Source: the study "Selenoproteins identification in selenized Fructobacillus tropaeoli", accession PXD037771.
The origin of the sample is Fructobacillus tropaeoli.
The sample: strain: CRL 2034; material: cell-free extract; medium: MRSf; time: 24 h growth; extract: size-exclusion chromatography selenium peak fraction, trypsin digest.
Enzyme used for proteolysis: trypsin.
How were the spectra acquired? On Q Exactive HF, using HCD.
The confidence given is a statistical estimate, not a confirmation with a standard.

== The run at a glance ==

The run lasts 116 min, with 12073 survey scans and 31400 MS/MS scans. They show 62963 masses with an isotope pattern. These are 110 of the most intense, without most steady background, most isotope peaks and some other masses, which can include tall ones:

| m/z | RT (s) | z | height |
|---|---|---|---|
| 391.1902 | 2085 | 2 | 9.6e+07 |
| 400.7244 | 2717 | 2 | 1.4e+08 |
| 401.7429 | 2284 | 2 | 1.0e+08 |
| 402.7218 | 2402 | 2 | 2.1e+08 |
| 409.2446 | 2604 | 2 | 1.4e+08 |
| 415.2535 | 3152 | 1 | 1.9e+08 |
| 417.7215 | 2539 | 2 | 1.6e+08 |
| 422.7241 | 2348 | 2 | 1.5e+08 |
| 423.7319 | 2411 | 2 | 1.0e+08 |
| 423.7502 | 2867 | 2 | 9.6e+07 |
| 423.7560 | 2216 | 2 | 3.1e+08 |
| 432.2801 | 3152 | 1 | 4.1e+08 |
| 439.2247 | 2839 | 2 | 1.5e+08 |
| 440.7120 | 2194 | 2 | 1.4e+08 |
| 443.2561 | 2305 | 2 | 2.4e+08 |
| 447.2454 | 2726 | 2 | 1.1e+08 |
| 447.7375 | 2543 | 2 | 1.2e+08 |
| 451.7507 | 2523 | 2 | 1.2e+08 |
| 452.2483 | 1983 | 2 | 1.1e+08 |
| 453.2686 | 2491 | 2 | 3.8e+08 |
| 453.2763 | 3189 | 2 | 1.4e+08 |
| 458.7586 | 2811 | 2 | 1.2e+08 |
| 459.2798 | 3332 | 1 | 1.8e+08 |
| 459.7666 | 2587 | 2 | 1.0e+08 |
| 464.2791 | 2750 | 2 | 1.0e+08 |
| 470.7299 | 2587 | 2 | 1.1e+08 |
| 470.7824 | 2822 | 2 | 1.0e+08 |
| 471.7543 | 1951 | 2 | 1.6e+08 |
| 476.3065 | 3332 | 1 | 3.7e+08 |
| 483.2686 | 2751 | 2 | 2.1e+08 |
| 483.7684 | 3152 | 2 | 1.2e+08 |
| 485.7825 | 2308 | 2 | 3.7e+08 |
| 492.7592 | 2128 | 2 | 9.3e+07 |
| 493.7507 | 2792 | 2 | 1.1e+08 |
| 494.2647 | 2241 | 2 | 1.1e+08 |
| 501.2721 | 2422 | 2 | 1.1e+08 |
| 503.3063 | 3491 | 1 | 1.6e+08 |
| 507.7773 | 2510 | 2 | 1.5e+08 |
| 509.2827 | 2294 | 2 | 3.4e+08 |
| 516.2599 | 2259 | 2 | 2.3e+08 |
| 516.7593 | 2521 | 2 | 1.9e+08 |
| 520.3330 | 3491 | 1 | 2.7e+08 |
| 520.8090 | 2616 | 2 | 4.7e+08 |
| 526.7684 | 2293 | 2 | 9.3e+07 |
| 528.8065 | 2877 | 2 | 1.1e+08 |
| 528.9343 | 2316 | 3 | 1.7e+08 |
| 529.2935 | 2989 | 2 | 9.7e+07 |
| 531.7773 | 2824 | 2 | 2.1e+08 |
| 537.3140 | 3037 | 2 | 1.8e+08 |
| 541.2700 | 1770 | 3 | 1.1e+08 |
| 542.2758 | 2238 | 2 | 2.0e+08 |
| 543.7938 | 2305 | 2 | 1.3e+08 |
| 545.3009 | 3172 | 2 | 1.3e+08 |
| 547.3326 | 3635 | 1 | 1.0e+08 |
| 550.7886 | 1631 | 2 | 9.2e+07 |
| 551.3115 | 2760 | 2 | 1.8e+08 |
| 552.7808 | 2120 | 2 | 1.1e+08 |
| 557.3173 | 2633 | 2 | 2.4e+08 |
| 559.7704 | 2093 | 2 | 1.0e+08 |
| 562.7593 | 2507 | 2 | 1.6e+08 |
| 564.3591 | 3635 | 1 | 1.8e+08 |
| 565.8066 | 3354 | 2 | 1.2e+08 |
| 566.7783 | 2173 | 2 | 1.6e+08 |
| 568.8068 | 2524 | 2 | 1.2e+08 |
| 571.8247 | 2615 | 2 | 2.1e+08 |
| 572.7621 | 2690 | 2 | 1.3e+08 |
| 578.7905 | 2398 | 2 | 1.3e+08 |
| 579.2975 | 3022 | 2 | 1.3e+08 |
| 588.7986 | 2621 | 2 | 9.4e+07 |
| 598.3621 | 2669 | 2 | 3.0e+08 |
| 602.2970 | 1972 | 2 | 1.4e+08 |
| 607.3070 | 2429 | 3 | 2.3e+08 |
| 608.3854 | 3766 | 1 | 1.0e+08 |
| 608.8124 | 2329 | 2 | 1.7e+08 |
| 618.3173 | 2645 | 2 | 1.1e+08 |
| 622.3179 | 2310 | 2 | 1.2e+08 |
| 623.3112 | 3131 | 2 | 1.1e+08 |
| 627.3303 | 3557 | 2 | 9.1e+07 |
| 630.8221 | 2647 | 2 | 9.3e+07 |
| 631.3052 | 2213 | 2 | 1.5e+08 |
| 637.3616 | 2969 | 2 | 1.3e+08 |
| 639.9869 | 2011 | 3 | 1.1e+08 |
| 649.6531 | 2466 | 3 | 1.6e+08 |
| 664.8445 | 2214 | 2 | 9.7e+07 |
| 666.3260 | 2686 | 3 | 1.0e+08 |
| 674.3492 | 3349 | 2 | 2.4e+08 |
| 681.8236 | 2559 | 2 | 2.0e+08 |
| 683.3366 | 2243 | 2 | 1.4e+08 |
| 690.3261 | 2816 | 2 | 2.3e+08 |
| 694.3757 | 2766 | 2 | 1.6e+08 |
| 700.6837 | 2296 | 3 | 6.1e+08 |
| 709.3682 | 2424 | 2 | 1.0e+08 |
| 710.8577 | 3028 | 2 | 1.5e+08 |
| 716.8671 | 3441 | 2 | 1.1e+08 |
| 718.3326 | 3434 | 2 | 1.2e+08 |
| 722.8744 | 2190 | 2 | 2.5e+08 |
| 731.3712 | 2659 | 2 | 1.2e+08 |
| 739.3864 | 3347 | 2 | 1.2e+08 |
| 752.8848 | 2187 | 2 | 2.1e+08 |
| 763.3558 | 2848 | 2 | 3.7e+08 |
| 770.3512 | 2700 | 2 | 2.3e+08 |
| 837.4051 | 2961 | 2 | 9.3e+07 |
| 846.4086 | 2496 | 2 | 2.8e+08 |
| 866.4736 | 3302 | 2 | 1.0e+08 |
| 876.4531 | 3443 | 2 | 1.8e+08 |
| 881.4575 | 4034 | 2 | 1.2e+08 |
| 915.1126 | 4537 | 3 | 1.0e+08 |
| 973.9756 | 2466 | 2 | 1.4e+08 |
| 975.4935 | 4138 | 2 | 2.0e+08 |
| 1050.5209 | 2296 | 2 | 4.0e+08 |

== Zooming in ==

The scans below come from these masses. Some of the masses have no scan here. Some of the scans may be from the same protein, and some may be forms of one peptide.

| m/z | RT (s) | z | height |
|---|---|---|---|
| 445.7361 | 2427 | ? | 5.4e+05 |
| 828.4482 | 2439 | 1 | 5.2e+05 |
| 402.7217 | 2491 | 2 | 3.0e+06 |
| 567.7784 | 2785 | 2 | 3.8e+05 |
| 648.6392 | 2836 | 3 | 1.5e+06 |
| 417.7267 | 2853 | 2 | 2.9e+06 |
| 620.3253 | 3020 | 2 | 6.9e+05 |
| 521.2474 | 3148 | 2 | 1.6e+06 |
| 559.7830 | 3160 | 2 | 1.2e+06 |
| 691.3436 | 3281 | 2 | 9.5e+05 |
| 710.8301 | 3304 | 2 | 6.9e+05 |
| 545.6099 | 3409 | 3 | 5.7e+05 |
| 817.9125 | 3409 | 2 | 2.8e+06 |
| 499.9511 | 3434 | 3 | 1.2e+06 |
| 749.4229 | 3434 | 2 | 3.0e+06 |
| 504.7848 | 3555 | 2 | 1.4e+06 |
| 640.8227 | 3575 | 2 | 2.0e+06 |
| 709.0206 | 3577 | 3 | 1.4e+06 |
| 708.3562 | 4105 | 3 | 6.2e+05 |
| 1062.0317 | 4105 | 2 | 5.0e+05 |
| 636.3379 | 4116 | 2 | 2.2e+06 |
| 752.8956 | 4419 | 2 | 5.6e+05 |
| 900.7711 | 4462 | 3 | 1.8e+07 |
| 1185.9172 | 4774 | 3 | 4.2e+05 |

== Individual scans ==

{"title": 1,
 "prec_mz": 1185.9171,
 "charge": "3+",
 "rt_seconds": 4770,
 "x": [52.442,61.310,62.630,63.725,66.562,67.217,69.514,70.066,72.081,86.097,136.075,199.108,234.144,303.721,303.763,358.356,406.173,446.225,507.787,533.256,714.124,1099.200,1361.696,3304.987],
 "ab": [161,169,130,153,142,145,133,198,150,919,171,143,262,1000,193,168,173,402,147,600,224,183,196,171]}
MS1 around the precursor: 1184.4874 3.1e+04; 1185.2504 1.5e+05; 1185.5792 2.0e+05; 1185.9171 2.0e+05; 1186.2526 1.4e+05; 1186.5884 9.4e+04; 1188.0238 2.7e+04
Likeliest peptide: IENWDDFQAAEGQLILDSYTTPLSLTVSPDSK picked at isotope +2
Reliability: 60%
Alternative assignments: none in contention
Explained peaks:
234.14	y2 +SK
446.23	y4 +PD
533.26	y5 +S
199.11	int TP
70.07	immonium P
72.08	immonium V
86.10	immonium L/I
136.08	immonium Y

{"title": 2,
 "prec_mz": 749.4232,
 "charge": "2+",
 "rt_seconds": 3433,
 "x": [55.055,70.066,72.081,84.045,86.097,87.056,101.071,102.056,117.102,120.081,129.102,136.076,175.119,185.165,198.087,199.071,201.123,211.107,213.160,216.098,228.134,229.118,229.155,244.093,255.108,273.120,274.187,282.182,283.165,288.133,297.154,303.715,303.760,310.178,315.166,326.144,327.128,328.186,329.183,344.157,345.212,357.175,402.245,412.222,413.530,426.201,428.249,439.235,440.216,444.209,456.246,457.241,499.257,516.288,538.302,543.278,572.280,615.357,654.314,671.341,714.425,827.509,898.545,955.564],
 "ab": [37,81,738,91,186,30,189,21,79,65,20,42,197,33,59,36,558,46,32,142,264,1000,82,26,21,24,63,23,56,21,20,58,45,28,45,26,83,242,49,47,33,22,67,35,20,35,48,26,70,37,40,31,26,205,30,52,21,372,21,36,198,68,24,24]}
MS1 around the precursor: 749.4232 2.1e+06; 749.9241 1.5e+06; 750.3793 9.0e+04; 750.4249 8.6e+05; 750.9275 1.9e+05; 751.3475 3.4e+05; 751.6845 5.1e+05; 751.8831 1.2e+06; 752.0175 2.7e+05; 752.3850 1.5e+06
Likeliest peptide: DLVQSGALVVNQVR
Reliability: 99%
Alternative assignments: none in contention
Explained peaks:
175.12	y1 +R
274.19	y2 +V
402.25	y3 +Q
516.29	y4 +N
615.36	y5 +V
714.43	y6 +V
827.51	y7 +L
898.55	y8 +A
955.56	y9 +G
229.12	b2 +DL
328.19	b3 +V
456.25	b4 +Q
543.28	b5 +S
671.34	b7 +GA
499.26	y4-NH3
211.11	b2-H2O
310.18	b3-H2O
654.31	b7-NH3
201.12	a2
428.25	a4
185.17	int LV-CO
198.09	int QS-H2O
213.16	int LV
216.10	int QS
228.13	int VQ
255.11	int QSG-H2O
273.12	int QSG
297.15	int VQS-H2O
315.17	int VQS
329.18	int SGAL
344.16	int QSGA
72.08	immonium V
84.05	immonium Q-NH3
86.10	immonium L/I
87.06	immonium N
101.07	immonium Q

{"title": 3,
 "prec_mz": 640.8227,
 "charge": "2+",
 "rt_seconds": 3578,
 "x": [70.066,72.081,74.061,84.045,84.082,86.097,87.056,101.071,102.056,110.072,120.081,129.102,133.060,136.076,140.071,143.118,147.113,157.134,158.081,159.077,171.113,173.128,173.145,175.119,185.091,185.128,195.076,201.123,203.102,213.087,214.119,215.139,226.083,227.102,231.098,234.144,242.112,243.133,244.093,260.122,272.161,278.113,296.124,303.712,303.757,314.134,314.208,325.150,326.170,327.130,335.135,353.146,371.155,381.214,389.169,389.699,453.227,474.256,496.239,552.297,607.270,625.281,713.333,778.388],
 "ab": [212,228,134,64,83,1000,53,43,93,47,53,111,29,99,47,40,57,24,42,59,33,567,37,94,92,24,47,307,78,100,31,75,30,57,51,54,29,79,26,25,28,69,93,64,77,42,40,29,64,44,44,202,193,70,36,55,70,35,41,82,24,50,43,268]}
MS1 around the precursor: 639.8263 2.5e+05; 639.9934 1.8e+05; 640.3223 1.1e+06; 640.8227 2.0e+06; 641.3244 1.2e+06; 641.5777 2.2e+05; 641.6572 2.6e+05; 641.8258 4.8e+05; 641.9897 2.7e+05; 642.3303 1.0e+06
Likeliest peptide: SLLENVEDFSK
Reliability: 99%
Alternative assignments: none in contention
Explained peaks:
147.11	y1 +K
234.14	y2 +S
381.21	y3 +F
496.24	y4 +D
625.28	y5 +E
201.12	b2 +SL
314.21	b3 +L
129.10	y1-H2O
607.27	y5-H2O
173.13	a2
214.12	int NV
215.14	int LE-CO
226.08	int EN-H2O
243.13	int LE
244.09	int EN
72.08	immonium V
84.05	immonium E-H2O
84.08	immonium K-NH3
86.10	immonium L/I
87.06	immonium N
102.06	immonium E
120.08	immonium F

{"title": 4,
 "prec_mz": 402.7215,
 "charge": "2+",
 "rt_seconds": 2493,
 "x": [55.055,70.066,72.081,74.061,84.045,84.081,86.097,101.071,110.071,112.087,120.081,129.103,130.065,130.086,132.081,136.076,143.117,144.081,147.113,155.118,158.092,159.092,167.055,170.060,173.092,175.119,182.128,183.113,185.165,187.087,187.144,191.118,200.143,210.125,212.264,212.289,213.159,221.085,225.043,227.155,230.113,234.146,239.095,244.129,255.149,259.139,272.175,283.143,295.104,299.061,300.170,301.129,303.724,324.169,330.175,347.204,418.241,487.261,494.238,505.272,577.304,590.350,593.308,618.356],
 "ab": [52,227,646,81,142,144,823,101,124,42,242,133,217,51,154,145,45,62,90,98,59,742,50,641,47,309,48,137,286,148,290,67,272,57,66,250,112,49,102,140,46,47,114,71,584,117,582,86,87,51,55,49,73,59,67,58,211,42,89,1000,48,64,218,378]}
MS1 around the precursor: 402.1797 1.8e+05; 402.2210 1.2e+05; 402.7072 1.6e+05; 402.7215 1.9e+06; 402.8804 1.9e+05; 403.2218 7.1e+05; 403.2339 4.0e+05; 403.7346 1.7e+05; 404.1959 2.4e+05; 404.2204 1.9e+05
Likeliest peptide: WLSAATR
Reliability: 99%
Alternative assignments: none in contention
Explained peaks:
175.12	y1 +R
347.20	y3 +AT
418.24	y4 +A
505.27	y5 +S
618.36	y6 +L
300.17	b2 +WL
158.09	y1-NH3
259.14	y2-NH3
330.18	y3-NH3
487.26	y5-H2O
272.18	a2
230.11	int SAA
244.13	int AAT
74.06	immonium T
86.10	immonium L/I
112.09	immonium R-NH3
159.09	immonium W

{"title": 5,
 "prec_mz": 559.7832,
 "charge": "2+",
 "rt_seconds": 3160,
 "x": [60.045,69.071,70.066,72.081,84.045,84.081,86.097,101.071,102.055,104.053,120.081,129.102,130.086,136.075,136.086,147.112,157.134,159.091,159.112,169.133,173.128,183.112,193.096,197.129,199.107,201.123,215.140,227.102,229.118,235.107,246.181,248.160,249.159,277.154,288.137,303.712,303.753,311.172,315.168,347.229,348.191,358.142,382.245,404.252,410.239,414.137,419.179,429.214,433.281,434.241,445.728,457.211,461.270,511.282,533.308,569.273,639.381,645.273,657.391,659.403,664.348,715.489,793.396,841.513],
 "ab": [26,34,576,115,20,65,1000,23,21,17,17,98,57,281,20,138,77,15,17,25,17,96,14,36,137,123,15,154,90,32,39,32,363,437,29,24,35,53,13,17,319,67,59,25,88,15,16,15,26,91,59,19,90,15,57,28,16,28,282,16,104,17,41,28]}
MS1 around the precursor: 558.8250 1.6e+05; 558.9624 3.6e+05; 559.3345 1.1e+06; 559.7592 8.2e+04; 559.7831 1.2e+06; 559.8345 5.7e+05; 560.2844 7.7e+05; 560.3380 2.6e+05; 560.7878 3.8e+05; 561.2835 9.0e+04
Likeliest peptide: LDPEMVGMVK
Reliability: 99%
Alternative assignments: none in contention
Explained peaks:
147.11	y1 +K
246.18	y2 +V
434.24	y4 +GM
533.31	y5 +V
664.35	y6 +M
793.40	y7 +E
445.73	y8^2 +P
229.12	b2 +LD
129.10	y1-H2O
130.09	y1-NH3
201.12	a2
199.11	int PE-CO
227.10	int PE
288.14	int MVG
358.14	int PEM
419.18	int MVGM
457.21	int PEMV
645.27	int PEMVGM
70.07	immonium P
72.08	immonium V
84.05	immonium E-H2O
84.08	immonium K-NH3
86.10	immonium L/I
102.06	immonium E
104.05	immonium M
Likely also present: IYAIPVGGVTK [z=2] - y2 248.16, b2 277.15, y3 347.23, b3 348.19, y4 404.25, y5 461.27, b6 657.39, y9 841.51

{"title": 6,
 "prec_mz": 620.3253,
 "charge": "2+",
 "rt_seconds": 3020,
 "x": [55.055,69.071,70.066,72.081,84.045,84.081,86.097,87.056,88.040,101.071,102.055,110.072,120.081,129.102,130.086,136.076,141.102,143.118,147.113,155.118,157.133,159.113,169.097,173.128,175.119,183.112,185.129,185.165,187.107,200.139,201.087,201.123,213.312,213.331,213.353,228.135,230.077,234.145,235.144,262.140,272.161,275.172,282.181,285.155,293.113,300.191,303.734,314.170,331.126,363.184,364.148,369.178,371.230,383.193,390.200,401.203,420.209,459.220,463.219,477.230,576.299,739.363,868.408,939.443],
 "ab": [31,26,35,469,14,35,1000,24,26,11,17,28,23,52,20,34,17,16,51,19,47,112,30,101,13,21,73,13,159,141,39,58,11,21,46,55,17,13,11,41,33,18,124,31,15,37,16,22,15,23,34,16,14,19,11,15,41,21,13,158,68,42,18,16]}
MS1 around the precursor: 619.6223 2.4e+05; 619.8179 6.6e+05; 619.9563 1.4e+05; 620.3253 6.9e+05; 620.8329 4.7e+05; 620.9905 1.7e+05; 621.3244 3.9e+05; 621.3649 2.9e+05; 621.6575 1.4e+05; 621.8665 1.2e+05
Likeliest peptide: VSIAEYVGGTDK picked at isotope +1
Reliability: 90%
Alternative assignments: none in contention
Explained peaks:
147.11	y1 +K
262.14	y2 +D
363.18	y3 +T
420.21	y4 +G
477.23	y5 +G
576.30	y6 +V
739.36	y7 +Y
868.41	y8 +E
939.44	y9 +A
187.11	b2 +VS
300.19	b3 +I
371.23	b4 +A
129.10	y1-H2O
130.09	y1-NH3
459.22	y5-H2O
169.10	b2-H2O
282.18	b3-H2O
159.11	a2
157.13	int IA-CO
173.13	int SI-CO
183.11	int SI-H2O
185.13	int IA
201.09	int AE
201.12	int SI
272.16	int SIA
293.11	int EY
314.17	int IAE
331.13	int GGTD
364.15	int AEY
401.20	int SIAE
463.22	int AEYV
72.08	immonium V
84.05	immonium E-H2O
84.08	immonium K-NH3
86.10	immonium L/I
88.04	immonium D
102.06	immonium E
136.08	immonium Y

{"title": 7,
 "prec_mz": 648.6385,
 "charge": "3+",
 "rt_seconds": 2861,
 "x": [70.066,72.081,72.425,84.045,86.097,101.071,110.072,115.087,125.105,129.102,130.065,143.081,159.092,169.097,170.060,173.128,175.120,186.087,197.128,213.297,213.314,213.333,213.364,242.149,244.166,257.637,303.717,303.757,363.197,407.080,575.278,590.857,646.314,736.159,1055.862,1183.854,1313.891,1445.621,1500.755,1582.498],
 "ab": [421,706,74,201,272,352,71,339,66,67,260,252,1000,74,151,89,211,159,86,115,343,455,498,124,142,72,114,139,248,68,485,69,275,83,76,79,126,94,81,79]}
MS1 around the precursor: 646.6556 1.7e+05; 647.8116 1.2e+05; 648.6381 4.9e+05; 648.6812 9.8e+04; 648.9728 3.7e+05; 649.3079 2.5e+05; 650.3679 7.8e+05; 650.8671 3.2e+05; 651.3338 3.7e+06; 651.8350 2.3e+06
Likeliest peptide: AAVADHFSQWGQAPDTSR
Reliability: 90%
Alternative assignments: none in contention
Explained peaks:
175.12	y1 +R
363.20	y3 +TS
575.28	y5 +PD
646.31	y6 +A
143.08	b2 +AA
242.15	b3 +V
115.09	a2
169.10	int AP
186.09	int GQ
70.07	immonium P
72.08	immonium V
84.05	immonium Q-NH3
101.07	immonium Q
110.07	immonium H
159.09	immonium W

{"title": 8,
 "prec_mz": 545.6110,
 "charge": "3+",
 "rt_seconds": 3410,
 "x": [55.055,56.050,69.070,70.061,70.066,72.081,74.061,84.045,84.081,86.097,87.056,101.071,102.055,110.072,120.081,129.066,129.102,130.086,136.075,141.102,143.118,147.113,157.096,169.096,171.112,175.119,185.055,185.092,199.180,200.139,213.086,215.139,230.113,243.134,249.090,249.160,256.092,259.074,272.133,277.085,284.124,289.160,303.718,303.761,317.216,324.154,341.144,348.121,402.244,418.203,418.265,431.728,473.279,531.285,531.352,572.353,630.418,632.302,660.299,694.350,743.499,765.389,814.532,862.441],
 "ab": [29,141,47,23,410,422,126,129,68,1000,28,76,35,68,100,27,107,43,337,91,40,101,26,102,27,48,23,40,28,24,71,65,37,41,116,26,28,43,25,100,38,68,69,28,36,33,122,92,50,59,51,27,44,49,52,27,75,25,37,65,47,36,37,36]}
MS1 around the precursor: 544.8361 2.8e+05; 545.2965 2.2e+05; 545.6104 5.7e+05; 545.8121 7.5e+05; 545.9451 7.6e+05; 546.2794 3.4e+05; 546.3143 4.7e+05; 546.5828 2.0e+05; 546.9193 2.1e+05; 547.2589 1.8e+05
Likeliest peptide: VGYPDQIPAYLENR
Reliability: 99%
Alternative assignments: none in contention
Explained peaks:
175.12	y1 +R
289.16	y2 +N
418.20	y3 +E
531.29	y4 +L
694.35	y5 +Y
765.39	y6 +A
862.44	y7 +P
431.73	y7^2
157.10	b2 +VG
660.30	b6
272.13	y2-NH3
129.10	a2
632.30	a6
141.10	int PA-CO
169.10	int PA
185.09	int PD-CO
213.09	int PD
215.14	int LE-CO
243.13	int LE
341.14	int PDQ
70.07	immonium P
72.08	immonium V
84.05	immonium E-H2O
86.10	immonium L/I
87.06	immonium N
101.07	immonium Q
102.06	immonium E
136.08	immonium Y
Likely also present: M[+15.9949]EALVLTGLK [z=2] - y1 147.11, b2 277.09, y3 317.22, b3 348.12, y4 418.27, y5 531.35, y6 630.42, y7 743.50

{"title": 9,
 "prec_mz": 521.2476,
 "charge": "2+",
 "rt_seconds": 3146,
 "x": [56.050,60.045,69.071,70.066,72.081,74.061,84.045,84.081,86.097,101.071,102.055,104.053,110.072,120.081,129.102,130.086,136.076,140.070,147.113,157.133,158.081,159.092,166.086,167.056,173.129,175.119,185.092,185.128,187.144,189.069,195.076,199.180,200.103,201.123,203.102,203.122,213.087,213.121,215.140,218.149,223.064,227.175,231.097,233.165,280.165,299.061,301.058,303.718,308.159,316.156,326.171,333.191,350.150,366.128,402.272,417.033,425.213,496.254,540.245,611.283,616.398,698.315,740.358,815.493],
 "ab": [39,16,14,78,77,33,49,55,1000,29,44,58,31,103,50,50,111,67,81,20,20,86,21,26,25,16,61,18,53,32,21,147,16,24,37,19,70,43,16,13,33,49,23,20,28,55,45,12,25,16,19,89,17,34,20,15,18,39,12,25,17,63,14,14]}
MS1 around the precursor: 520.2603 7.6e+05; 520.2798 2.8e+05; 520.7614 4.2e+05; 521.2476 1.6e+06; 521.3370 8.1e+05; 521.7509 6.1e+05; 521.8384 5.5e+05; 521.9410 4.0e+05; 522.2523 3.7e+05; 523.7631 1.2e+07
Likeliest peptide: ETLSDYWK
Reliability: 99%
Alternative assignments: none in contention
Explained peaks:
147.11	y1 +K
333.19	y2 +W
496.25	y3 +Y
611.28	y4 +D
698.32	y5 +S
231.10	b2 +ET
129.10	y1-H2O
130.09	y1-NH3
213.09	b2-H2O
326.17	b3-H2O
102.06	a1
203.10	a2
173.13	int LS-CO
187.14	int TL-CO
201.12	int LS
215.14	int TL
350.15	int YW
366.13	int SDY
60.05	immonium S
74.06	immonium T
84.05	immonium E-H2O
84.08	immonium K-NH3
86.10	immonium L/I
136.08	immonium Y
159.09	immonium W

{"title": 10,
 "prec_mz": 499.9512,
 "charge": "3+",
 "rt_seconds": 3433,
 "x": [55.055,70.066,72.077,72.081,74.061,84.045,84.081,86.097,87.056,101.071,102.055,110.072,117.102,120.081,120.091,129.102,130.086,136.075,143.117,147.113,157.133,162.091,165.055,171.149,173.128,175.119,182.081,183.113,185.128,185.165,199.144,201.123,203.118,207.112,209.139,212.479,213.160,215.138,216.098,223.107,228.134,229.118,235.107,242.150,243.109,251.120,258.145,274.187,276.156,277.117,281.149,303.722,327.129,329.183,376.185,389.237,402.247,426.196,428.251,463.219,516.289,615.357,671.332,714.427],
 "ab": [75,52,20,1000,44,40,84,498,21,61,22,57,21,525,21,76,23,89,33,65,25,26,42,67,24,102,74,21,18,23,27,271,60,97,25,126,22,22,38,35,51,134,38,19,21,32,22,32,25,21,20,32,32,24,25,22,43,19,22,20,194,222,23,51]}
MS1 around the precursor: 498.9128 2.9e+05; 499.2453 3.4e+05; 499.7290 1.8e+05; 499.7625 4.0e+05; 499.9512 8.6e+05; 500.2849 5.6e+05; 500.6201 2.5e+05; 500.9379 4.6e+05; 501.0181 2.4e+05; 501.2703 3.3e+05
Same neutral mass as scan 2, in a different charge state and at about the same time. Shared peaks include scan 2's b2, b7, y1, y2, y3, y4, y5 and y6.
Likeliest peptide: DLVQSGALVVNQVR
Reliability: 99%
Alternative assignments: none in contention
Explained peaks:
175.12	y1 +R
274.19	y2 +V
402.25	y3 +Q
516.29	y4 +N
615.36	y5 +V
714.43	y6 +V
229.12	b2 +DL
671.33	b7
201.12	a2
157.13	int AL-CO
171.15	int VV-CO
185.13	int AL
185.17	int LV-CO
199.14	int VV
213.16	int LV
216.10	int QS
228.13	int VQ
242.15	int GAL
243.11	int NQ
329.18	int SGAL
428.25	int LVQS
72.08	immonium V
84.05	immonium Q-NH3
86.10	immonium L/I
87.06	immonium N
101.07	immonium Q

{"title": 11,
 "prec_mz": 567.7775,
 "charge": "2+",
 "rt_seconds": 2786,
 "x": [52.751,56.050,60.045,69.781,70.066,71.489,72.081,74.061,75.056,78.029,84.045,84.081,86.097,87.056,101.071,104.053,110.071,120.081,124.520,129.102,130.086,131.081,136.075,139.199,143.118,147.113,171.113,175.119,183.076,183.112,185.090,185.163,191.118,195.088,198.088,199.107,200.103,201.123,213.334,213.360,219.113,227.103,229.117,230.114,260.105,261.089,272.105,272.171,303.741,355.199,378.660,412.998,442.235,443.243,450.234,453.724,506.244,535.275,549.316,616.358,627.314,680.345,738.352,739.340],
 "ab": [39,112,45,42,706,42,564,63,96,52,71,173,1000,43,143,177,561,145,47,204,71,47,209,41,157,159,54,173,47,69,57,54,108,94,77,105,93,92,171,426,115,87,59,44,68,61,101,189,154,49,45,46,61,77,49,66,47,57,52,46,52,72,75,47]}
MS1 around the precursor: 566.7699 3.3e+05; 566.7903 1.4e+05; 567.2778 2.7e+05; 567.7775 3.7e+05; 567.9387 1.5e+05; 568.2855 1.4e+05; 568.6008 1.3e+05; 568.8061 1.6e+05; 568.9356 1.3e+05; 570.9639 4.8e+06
Compared with scan 5, the neutral mass is about 15.99 Da heavier. Shared peaks include scan 5's b2 and y1. Moved by the same mass, divided by the ion's charge: that scan's y4 to 450.23, y6 to 680.35, y8^2 to 453.72.
Likeliest peptide: LDPEMVGM[+15.9949]VK
Reliability: 80%
Alternative assignments: LDPEM[+15.9949]VGMVK, 10%
The doubt is over which residue is modified.
Explained peaks, assuming the first:
147.11	y1 +K
450.23	y4 +GM[+15.9949]V
680.35	y6 +MV
453.72	y8^2 +PE
229.12	b2 +LD
129.10	y1-H2O
130.09	y1-NH3
201.12	a2
70.07	immonium P
72.08	immonium V
84.05	immonium E-H2O
84.08	immonium K-NH3
86.10	immonium L/I
104.05	immonium M

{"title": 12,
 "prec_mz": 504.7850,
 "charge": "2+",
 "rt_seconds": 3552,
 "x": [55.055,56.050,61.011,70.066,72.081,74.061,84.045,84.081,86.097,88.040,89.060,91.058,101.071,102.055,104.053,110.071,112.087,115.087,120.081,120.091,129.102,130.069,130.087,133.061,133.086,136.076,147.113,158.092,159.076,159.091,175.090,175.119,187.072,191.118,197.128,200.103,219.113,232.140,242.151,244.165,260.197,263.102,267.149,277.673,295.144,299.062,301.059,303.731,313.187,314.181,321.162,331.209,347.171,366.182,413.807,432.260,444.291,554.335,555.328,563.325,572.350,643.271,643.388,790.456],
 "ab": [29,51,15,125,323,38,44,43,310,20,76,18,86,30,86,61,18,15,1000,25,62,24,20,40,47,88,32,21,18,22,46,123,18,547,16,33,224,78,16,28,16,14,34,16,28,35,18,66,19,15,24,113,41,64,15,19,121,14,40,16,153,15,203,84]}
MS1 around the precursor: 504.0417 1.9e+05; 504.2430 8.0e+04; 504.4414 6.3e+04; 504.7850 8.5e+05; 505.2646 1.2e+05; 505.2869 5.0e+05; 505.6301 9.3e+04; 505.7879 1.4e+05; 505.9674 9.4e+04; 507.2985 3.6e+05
Likeliest peptide: AFFAQIVGR
Reliability: 99%
Alternative assignments: none in contention
Explained peaks:
175.12	y1 +R
232.14	y2 +G
331.21	y3 +V
444.29	y4 +I
572.35	y5 +Q
643.39	y6 +A
790.46	y7 +F
219.11	b2 +AF
366.18	b3 +F
158.09	y1-NH3
314.18	y3-NH3
555.33	y5-NH3
191.12	a2
200.10	int AQ
242.15	int QI
267.15	int FF-CO
295.14	int FF
313.19	int AQI
347.17	int FAQ
72.08	immonium V
84.05	immonium Q-NH3
86.10	immonium L/I
101.07	immonium Q
112.09	immonium R-NH3
120.08	immonium F

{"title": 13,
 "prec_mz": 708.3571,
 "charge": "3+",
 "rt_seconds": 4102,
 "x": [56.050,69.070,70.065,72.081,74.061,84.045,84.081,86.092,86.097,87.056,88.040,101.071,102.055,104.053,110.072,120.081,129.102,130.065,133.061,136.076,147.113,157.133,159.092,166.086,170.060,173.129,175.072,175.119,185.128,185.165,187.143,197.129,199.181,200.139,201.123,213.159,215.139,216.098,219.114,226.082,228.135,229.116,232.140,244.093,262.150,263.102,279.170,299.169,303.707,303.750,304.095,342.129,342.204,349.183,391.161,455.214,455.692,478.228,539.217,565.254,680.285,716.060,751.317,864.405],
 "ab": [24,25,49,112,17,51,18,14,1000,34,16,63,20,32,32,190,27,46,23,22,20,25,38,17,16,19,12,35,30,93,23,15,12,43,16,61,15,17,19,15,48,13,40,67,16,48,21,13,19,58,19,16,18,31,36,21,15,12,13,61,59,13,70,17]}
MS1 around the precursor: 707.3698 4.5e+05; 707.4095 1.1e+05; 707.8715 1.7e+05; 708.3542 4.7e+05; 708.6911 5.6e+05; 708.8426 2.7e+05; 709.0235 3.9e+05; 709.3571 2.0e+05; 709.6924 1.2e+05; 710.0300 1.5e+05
Likeliest peptide: LVEETLAFDQILADSESSR
Reliability: 99%
Alternative assignments: none in contention
Explained peaks:
175.12	y1 +R
262.15	y2 +S
349.18	y3 +S
478.23	y4 +E
565.25	y5 +S
680.29	y6 +D
751.32	y7 +A
864.41	y8 +L
213.16	b2 +LV
342.20	b3 +E
185.17	a2
157.13	int LA-CO
175.07	int SS
185.13	int LA
187.14	int TL-CO
197.13	int TL-H2O
201.12	int VE-CO
215.14	int TL
216.10	int DQ-CO
219.11	int AF
229.12	int VE
244.09	int DQ
263.10	int FD
391.16	int FDQ
72.08	immonium V
74.06	immonium T
84.05	immonium E-H2O
86.10	immonium L/I
88.04	immonium D
101.07	immonium Q
102.06	immonium E
120.08	immonium F

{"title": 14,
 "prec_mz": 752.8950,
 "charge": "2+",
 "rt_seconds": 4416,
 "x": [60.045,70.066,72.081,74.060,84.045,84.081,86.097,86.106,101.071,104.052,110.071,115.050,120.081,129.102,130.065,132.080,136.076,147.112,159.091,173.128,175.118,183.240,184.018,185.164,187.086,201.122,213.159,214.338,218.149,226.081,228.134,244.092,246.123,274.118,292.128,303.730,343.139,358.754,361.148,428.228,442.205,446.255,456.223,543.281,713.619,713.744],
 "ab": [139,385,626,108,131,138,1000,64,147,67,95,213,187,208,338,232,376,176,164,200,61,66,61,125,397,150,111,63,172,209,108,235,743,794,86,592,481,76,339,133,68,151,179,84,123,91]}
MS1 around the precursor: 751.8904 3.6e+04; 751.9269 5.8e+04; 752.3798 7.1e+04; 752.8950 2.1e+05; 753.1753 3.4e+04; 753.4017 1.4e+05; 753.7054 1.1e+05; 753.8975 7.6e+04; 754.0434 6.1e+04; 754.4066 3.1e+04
Likeliest peptide: SWSIVQNMLDIAK
Reliability: 90%
Alternative assignments: none in contention
Explained peaks:
147.11	y1 +K
218.15	y2 +A
446.26	y4 +DI
274.12	b2 +SW
361.15	b3 +S
129.10	y1-H2O
201.12	y2-NH3
343.14	b3-H2O
456.22	b4-H2O
60.05	a1
246.12	a2
185.16	int IV-CO
213.16	int IV
228.13	int VQ
72.08	immonium V
84.05	immonium Q-NH3
84.08	immonium K-NH3
86.10	immonium L/I
101.07	immonium Q
104.05	immonium M
159.09	immonium W

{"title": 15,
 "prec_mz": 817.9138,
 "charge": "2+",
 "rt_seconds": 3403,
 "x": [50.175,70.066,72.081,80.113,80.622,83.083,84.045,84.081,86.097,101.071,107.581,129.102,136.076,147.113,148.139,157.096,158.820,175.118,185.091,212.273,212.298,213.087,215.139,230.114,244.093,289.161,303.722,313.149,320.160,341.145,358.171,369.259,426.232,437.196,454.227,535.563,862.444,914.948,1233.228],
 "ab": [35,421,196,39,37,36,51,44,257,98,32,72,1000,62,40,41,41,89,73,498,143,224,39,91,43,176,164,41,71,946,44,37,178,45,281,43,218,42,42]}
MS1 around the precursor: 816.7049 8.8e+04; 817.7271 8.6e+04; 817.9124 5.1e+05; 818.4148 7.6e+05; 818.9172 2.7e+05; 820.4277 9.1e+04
Same neutral mass as scan 8, in a different charge state and at about the same time. Recurring here: scan 8's b2, y1, y2 and y7.
Likeliest peptide: VGYPDQIPAYLENR
Reliability: 90%
Alternative assignments: none in contention
Explained peaks:
175.12	y1 +R
289.16	y2 +N
862.44	y7
157.10	b2 +VG
320.16	b3 +Y
129.10	a2
185.09	int PD-CO
213.09	int PD
244.09	int DQ
341.15	int PDQ
454.23	int PDQI
70.07	immonium P
72.08	immonium V
84.05	immonium E-H2O
86.10	immonium L/I
101.07	immonium Q
136.08	immonium Y

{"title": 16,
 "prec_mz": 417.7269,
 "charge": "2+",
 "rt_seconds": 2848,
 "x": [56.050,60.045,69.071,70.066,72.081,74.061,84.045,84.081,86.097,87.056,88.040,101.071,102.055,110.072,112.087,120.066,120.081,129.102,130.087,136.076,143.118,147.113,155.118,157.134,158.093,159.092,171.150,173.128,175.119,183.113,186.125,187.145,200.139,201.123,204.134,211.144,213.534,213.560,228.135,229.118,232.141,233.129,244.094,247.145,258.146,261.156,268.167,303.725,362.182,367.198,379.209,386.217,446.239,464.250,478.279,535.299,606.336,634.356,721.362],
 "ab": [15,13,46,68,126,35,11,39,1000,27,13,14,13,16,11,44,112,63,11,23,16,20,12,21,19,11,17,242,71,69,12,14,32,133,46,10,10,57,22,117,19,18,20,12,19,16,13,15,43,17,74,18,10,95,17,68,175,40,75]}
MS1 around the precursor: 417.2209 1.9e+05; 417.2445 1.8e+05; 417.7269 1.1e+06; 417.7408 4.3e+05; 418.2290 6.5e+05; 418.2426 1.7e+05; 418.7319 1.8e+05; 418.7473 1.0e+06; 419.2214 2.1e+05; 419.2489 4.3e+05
Likeliest peptide: IDAGVFGR
Reliability: 99%
Alternative assignments: none in contention
Explained peaks:
175.12	y1 +R
232.14	y2 +G
379.21	y3 +F
478.28	y4 +V
535.30	y5 +G
606.34	y6 +A
721.36	y7 +D
229.12	b2 +ID
158.09	y1-NH3
362.18	y3-NH3
201.12	a2
228.14	int AGV
244.09	int DAG
247.15	int VF
72.08	immonium V
86.10	immonium L/I
88.04	immonium D
112.09	immonium R-NH3
120.08	immonium F
Likely also present: SLGLPYGK [z=2] - y1 147.11, y2 204.13, b3 258.15, y3 367.20, y4 464.25, y6 634.36

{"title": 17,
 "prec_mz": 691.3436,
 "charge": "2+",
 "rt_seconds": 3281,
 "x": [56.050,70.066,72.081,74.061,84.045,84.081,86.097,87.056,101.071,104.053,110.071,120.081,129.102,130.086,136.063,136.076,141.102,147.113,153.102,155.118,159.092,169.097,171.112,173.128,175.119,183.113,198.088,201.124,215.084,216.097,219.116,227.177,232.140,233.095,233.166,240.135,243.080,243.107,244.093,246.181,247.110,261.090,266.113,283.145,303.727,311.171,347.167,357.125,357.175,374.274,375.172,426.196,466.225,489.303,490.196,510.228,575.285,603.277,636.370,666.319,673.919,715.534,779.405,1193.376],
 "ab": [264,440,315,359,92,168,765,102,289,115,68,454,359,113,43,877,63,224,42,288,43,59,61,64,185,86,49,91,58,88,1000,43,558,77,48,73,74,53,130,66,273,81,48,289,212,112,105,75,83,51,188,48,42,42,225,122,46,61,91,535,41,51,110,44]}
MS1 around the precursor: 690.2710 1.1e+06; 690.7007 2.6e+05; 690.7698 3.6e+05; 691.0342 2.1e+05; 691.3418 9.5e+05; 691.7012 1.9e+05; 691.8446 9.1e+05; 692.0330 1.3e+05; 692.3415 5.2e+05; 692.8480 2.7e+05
Likeliest peptide: M[+15.9949]VQDLIGVYDGR
Reliability: 99%
Alternative assignments: none in contention
Explained peaks:
175.12	y1 +R
232.14	y2 +G
347.17	y3 +D
510.23	y4 +Y
666.32	y6 +GV
779.41	y7 +I
247.11	b2 +M[+15.9949]V
375.17	b3 +Q
490.20	b4 +D
603.28	b5 +L
183.11	b2-CH4SO
311.17	b3-CH4SO
426.20	b4-CH4SO
219.12	a2
575.29	a5
171.11	int IG
216.10	int QD-CO
227.18	int LI
244.09	int QD
357.18	int QDL
72.08	immonium V
84.05	immonium Q-NH3
86.10	immonium L/I
101.07	immonium Q
104.05	immonium M
136.08	immonium Y

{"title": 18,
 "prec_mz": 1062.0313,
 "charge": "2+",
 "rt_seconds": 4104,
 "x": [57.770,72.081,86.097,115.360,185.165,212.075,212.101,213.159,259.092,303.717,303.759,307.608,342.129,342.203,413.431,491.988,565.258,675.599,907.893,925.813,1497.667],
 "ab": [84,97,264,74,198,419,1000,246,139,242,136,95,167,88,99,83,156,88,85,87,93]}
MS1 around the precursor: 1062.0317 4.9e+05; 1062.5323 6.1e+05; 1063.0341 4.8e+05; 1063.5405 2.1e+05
The same neutral mass as scan 13, at another charge and at about the same time. Recurring here: that scan's b2, b3 and y5.
Likeliest peptide: LVEETLAFDQILADSESSR
Reliability: 60%
Alternative assignments: none in contention
Explained peaks:
565.26	y5
213.16	b2 +LV
342.20	b3 +E
185.17	a2
72.08	immonium V
86.10	immonium L/I

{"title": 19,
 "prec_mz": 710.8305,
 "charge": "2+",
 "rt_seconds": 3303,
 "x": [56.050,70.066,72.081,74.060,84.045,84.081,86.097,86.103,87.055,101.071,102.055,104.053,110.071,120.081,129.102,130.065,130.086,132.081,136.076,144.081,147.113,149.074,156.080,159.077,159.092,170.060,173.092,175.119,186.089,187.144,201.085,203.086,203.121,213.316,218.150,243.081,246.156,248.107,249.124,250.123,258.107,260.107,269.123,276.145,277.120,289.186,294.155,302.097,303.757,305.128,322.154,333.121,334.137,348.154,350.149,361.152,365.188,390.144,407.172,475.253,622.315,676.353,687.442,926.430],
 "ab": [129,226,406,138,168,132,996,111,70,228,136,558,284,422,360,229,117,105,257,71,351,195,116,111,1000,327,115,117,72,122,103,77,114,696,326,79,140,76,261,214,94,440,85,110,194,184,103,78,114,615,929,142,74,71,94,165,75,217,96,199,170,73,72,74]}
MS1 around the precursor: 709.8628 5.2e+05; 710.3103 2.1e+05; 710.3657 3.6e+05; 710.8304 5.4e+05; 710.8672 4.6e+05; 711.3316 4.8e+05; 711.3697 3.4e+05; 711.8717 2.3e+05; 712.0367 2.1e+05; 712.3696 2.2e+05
Likeliest peptide: WYGQTYFGEAAK
Reliability: 99%
Alternative assignments: none in contention
Explained peaks:
147.11	y1 +K
218.15	y2 +A
289.19	y3 +A
475.25	y5 +GE
622.32	y6 +F
350.15	b2 +WY
407.17	b3 +G
129.10	y1-H2O
130.09	y1-NH3
322.15	a2
258.11	int GEA
334.14	int FGE
74.06	immonium T
84.05	immonium E-H2O
84.08	immonium K-NH3
101.07	immonium Q
102.06	immonium E
120.08	immonium F
136.08	immonium Y
159.09	immonium W

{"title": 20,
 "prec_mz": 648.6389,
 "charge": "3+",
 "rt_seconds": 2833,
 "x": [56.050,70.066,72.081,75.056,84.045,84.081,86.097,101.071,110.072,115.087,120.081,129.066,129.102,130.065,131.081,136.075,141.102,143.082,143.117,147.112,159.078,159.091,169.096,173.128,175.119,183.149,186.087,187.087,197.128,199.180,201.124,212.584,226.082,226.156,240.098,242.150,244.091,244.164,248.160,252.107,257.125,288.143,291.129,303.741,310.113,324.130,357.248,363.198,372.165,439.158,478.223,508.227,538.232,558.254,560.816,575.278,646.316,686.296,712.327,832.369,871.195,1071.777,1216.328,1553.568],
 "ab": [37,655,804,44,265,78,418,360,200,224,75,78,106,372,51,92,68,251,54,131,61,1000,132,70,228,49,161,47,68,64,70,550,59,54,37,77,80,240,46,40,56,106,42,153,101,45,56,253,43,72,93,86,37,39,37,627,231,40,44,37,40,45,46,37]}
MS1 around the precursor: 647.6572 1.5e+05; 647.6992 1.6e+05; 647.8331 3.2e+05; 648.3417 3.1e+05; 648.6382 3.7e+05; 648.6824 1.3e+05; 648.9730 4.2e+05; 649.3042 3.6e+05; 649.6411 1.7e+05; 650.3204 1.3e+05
The same precursor as scan 7 and at about the same time. Shared peaks include that scan's b2, b3, y1, y3, y5 and y6.
Likeliest peptide: AAVADHFSQWGQAPDTSR
Reliability: 90%
Alternative assignments: none in contention
Explained peaks:
175.12	y1 +R
363.20	y3 +TS
478.22	y4 +D
575.28	y5 +P
288.14	y5^2
646.32	y6 +A
143.08	b2 +AA
242.15	b3 +V
558.25	y5-NH3
115.09	a2
141.10	int AP-CO
169.10	int AP
186.09	int GQ
257.13	int GQA
324.13	int ADH
372.17	int HFS
70.07	immonium P
72.08	immonium V
84.05	immonium Q-NH3
101.07	immonium Q
110.07	immonium H
120.08	immonium F
159.09	immonium W

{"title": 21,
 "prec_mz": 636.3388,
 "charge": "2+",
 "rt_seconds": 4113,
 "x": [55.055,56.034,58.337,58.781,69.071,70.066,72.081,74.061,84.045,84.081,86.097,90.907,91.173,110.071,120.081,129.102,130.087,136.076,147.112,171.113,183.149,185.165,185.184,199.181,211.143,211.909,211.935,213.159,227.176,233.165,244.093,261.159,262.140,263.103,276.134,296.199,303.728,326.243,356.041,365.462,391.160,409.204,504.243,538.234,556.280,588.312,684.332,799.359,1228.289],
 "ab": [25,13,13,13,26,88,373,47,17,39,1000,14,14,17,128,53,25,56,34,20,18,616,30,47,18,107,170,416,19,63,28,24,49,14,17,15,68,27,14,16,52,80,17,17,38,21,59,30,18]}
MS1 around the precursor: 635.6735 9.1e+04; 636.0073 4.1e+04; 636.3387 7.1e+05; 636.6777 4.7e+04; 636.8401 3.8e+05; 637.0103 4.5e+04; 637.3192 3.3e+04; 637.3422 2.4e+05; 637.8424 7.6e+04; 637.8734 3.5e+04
Likeliest peptide: VIIFDGAFFDK
Reliability: 99%
Alternative assignments: none in contention
Explained peaks:
147.11	y1 +K
262.14	y2 +D
409.20	y3 +F
556.28	y4 +F
684.33	y6 +GA
799.36	y7 +D
213.16	b2 +VI
326.24	b3 +I
129.10	y1-H2O
130.09	y1-NH3
185.17	a2
199.18	int II-CO
227.18	int II
233.17	int IF-CO
244.09	int DGA
261.16	int IF
263.10	int FD
276.13	int GAF
391.16	int FDGA
72.08	immonium V
84.08	immonium K-NH3
86.10	immonium L/I
120.08	immonium F

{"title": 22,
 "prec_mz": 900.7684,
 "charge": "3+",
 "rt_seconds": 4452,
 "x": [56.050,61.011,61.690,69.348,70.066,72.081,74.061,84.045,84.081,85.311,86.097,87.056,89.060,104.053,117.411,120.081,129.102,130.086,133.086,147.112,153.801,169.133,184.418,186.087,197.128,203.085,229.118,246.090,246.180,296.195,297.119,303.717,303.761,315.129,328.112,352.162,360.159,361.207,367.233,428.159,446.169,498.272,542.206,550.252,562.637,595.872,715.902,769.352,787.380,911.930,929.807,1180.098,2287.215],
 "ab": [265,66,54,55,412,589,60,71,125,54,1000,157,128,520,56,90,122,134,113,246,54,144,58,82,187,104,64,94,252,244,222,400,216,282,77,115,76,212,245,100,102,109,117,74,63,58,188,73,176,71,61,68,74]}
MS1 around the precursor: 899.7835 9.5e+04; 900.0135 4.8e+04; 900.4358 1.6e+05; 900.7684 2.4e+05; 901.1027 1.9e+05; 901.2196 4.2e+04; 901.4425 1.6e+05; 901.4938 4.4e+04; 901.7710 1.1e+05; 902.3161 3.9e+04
Likeliest peptide: not identified

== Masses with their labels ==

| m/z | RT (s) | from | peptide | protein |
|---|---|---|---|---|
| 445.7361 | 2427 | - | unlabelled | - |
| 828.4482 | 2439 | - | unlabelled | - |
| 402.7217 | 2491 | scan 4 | WLSAATR | Neutral endopeptidase O (A0A3F3H2L5) |
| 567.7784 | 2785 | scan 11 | LDPEMVGM[+15.9949]VK (site uncertain) | cshB |
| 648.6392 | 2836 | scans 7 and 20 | AAVADHFSQWGQAPDTSR | Neutral endopeptidase O (A0A3F3H2L5) |
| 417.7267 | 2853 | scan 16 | IDAGVFGR | Neutral endopeptidase O (A0A3F3H2L5) |
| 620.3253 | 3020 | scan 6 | VSIAEYVGGTDK picked at isotope +1 | cshB |
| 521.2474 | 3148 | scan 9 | ETLSDYWK | Neutral endopeptidase O (A0A3F3H2L5) |
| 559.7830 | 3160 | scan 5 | LDPEMVGMVK | cshB |
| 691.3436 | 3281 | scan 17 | M[+15.9949]VQDLIGVYDGR | Neutral endopeptidase O (A0A3F3H2L5) |
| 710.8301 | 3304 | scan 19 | WYGQTYFGEAAK | Neutral endopeptidase O (A0A3F3H2L5) |
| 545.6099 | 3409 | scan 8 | VGYPDQIPAYLENR | Neutral endopeptidase O (A0A3F3H2L5) |
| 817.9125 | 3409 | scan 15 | VGYPDQIPAYLENR | Neutral endopeptidase O (A0A3F3H2L5) |
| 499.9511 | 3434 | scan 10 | DLVQSGALVVNQVR | cshB |
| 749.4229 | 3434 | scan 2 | DLVQSGALVVNQVR | cshB |
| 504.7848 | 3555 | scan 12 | AFFAQIVGR | Neutral endopeptidase O (A0A3F3H2L5) |
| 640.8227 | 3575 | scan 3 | SLLENVEDFSK | Neutral endopeptidase O (A0A3F3H2L5) |
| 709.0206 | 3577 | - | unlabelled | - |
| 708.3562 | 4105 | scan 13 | LVEETLAFDQILADSESSR | Neutral endopeptidase O (A0A3F3H2L5) |
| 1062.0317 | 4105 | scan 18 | LVEETLAFDQILADSESSR (uncertain) | Neutral endopeptidase O (A0A3F3H2L5), if the peptide is right |
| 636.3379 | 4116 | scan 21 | VIIFDGAFFDK | Neutral endopeptidase O (A0A3F3H2L5) |
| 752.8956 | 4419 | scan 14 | SWSIVQNMLDIAK | Neutral endopeptidase O (A0A3F3H2L5) |
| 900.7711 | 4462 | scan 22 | unlabelled | - |
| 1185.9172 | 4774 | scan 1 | IENWDDFQAAEGQLILDSYTTPLSLTVSPDSK picked at isotope +2 (uncertain) | Neutral endopeptidase O (A0A3F3H2L5), if the peptide is right |

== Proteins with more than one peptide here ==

- Scans 2, 5, 6, 10 and 11: 3 peptides of DEAD-box ATP-dependent RNA helicase CshB (cshB, A0A3F3H6S0). These scans cover residues 106-117, 141-154 and 399-408 of its 452 residues.
- Scans 3, 4, 7, 8, 9, 12, 13, 14, 15, 16, 17, 19, 20 and 21: 12 peptides of Neutral endopeptidase O (FTRO_0070370, A0A3F3H2L5). These scans cover residues 182-208, 242-252, 267-279, 287-294, 315-335, 341-352, 358-364, 378-391 and 398-426 of its 628 residues. Scans 1 and 18 may belong here too.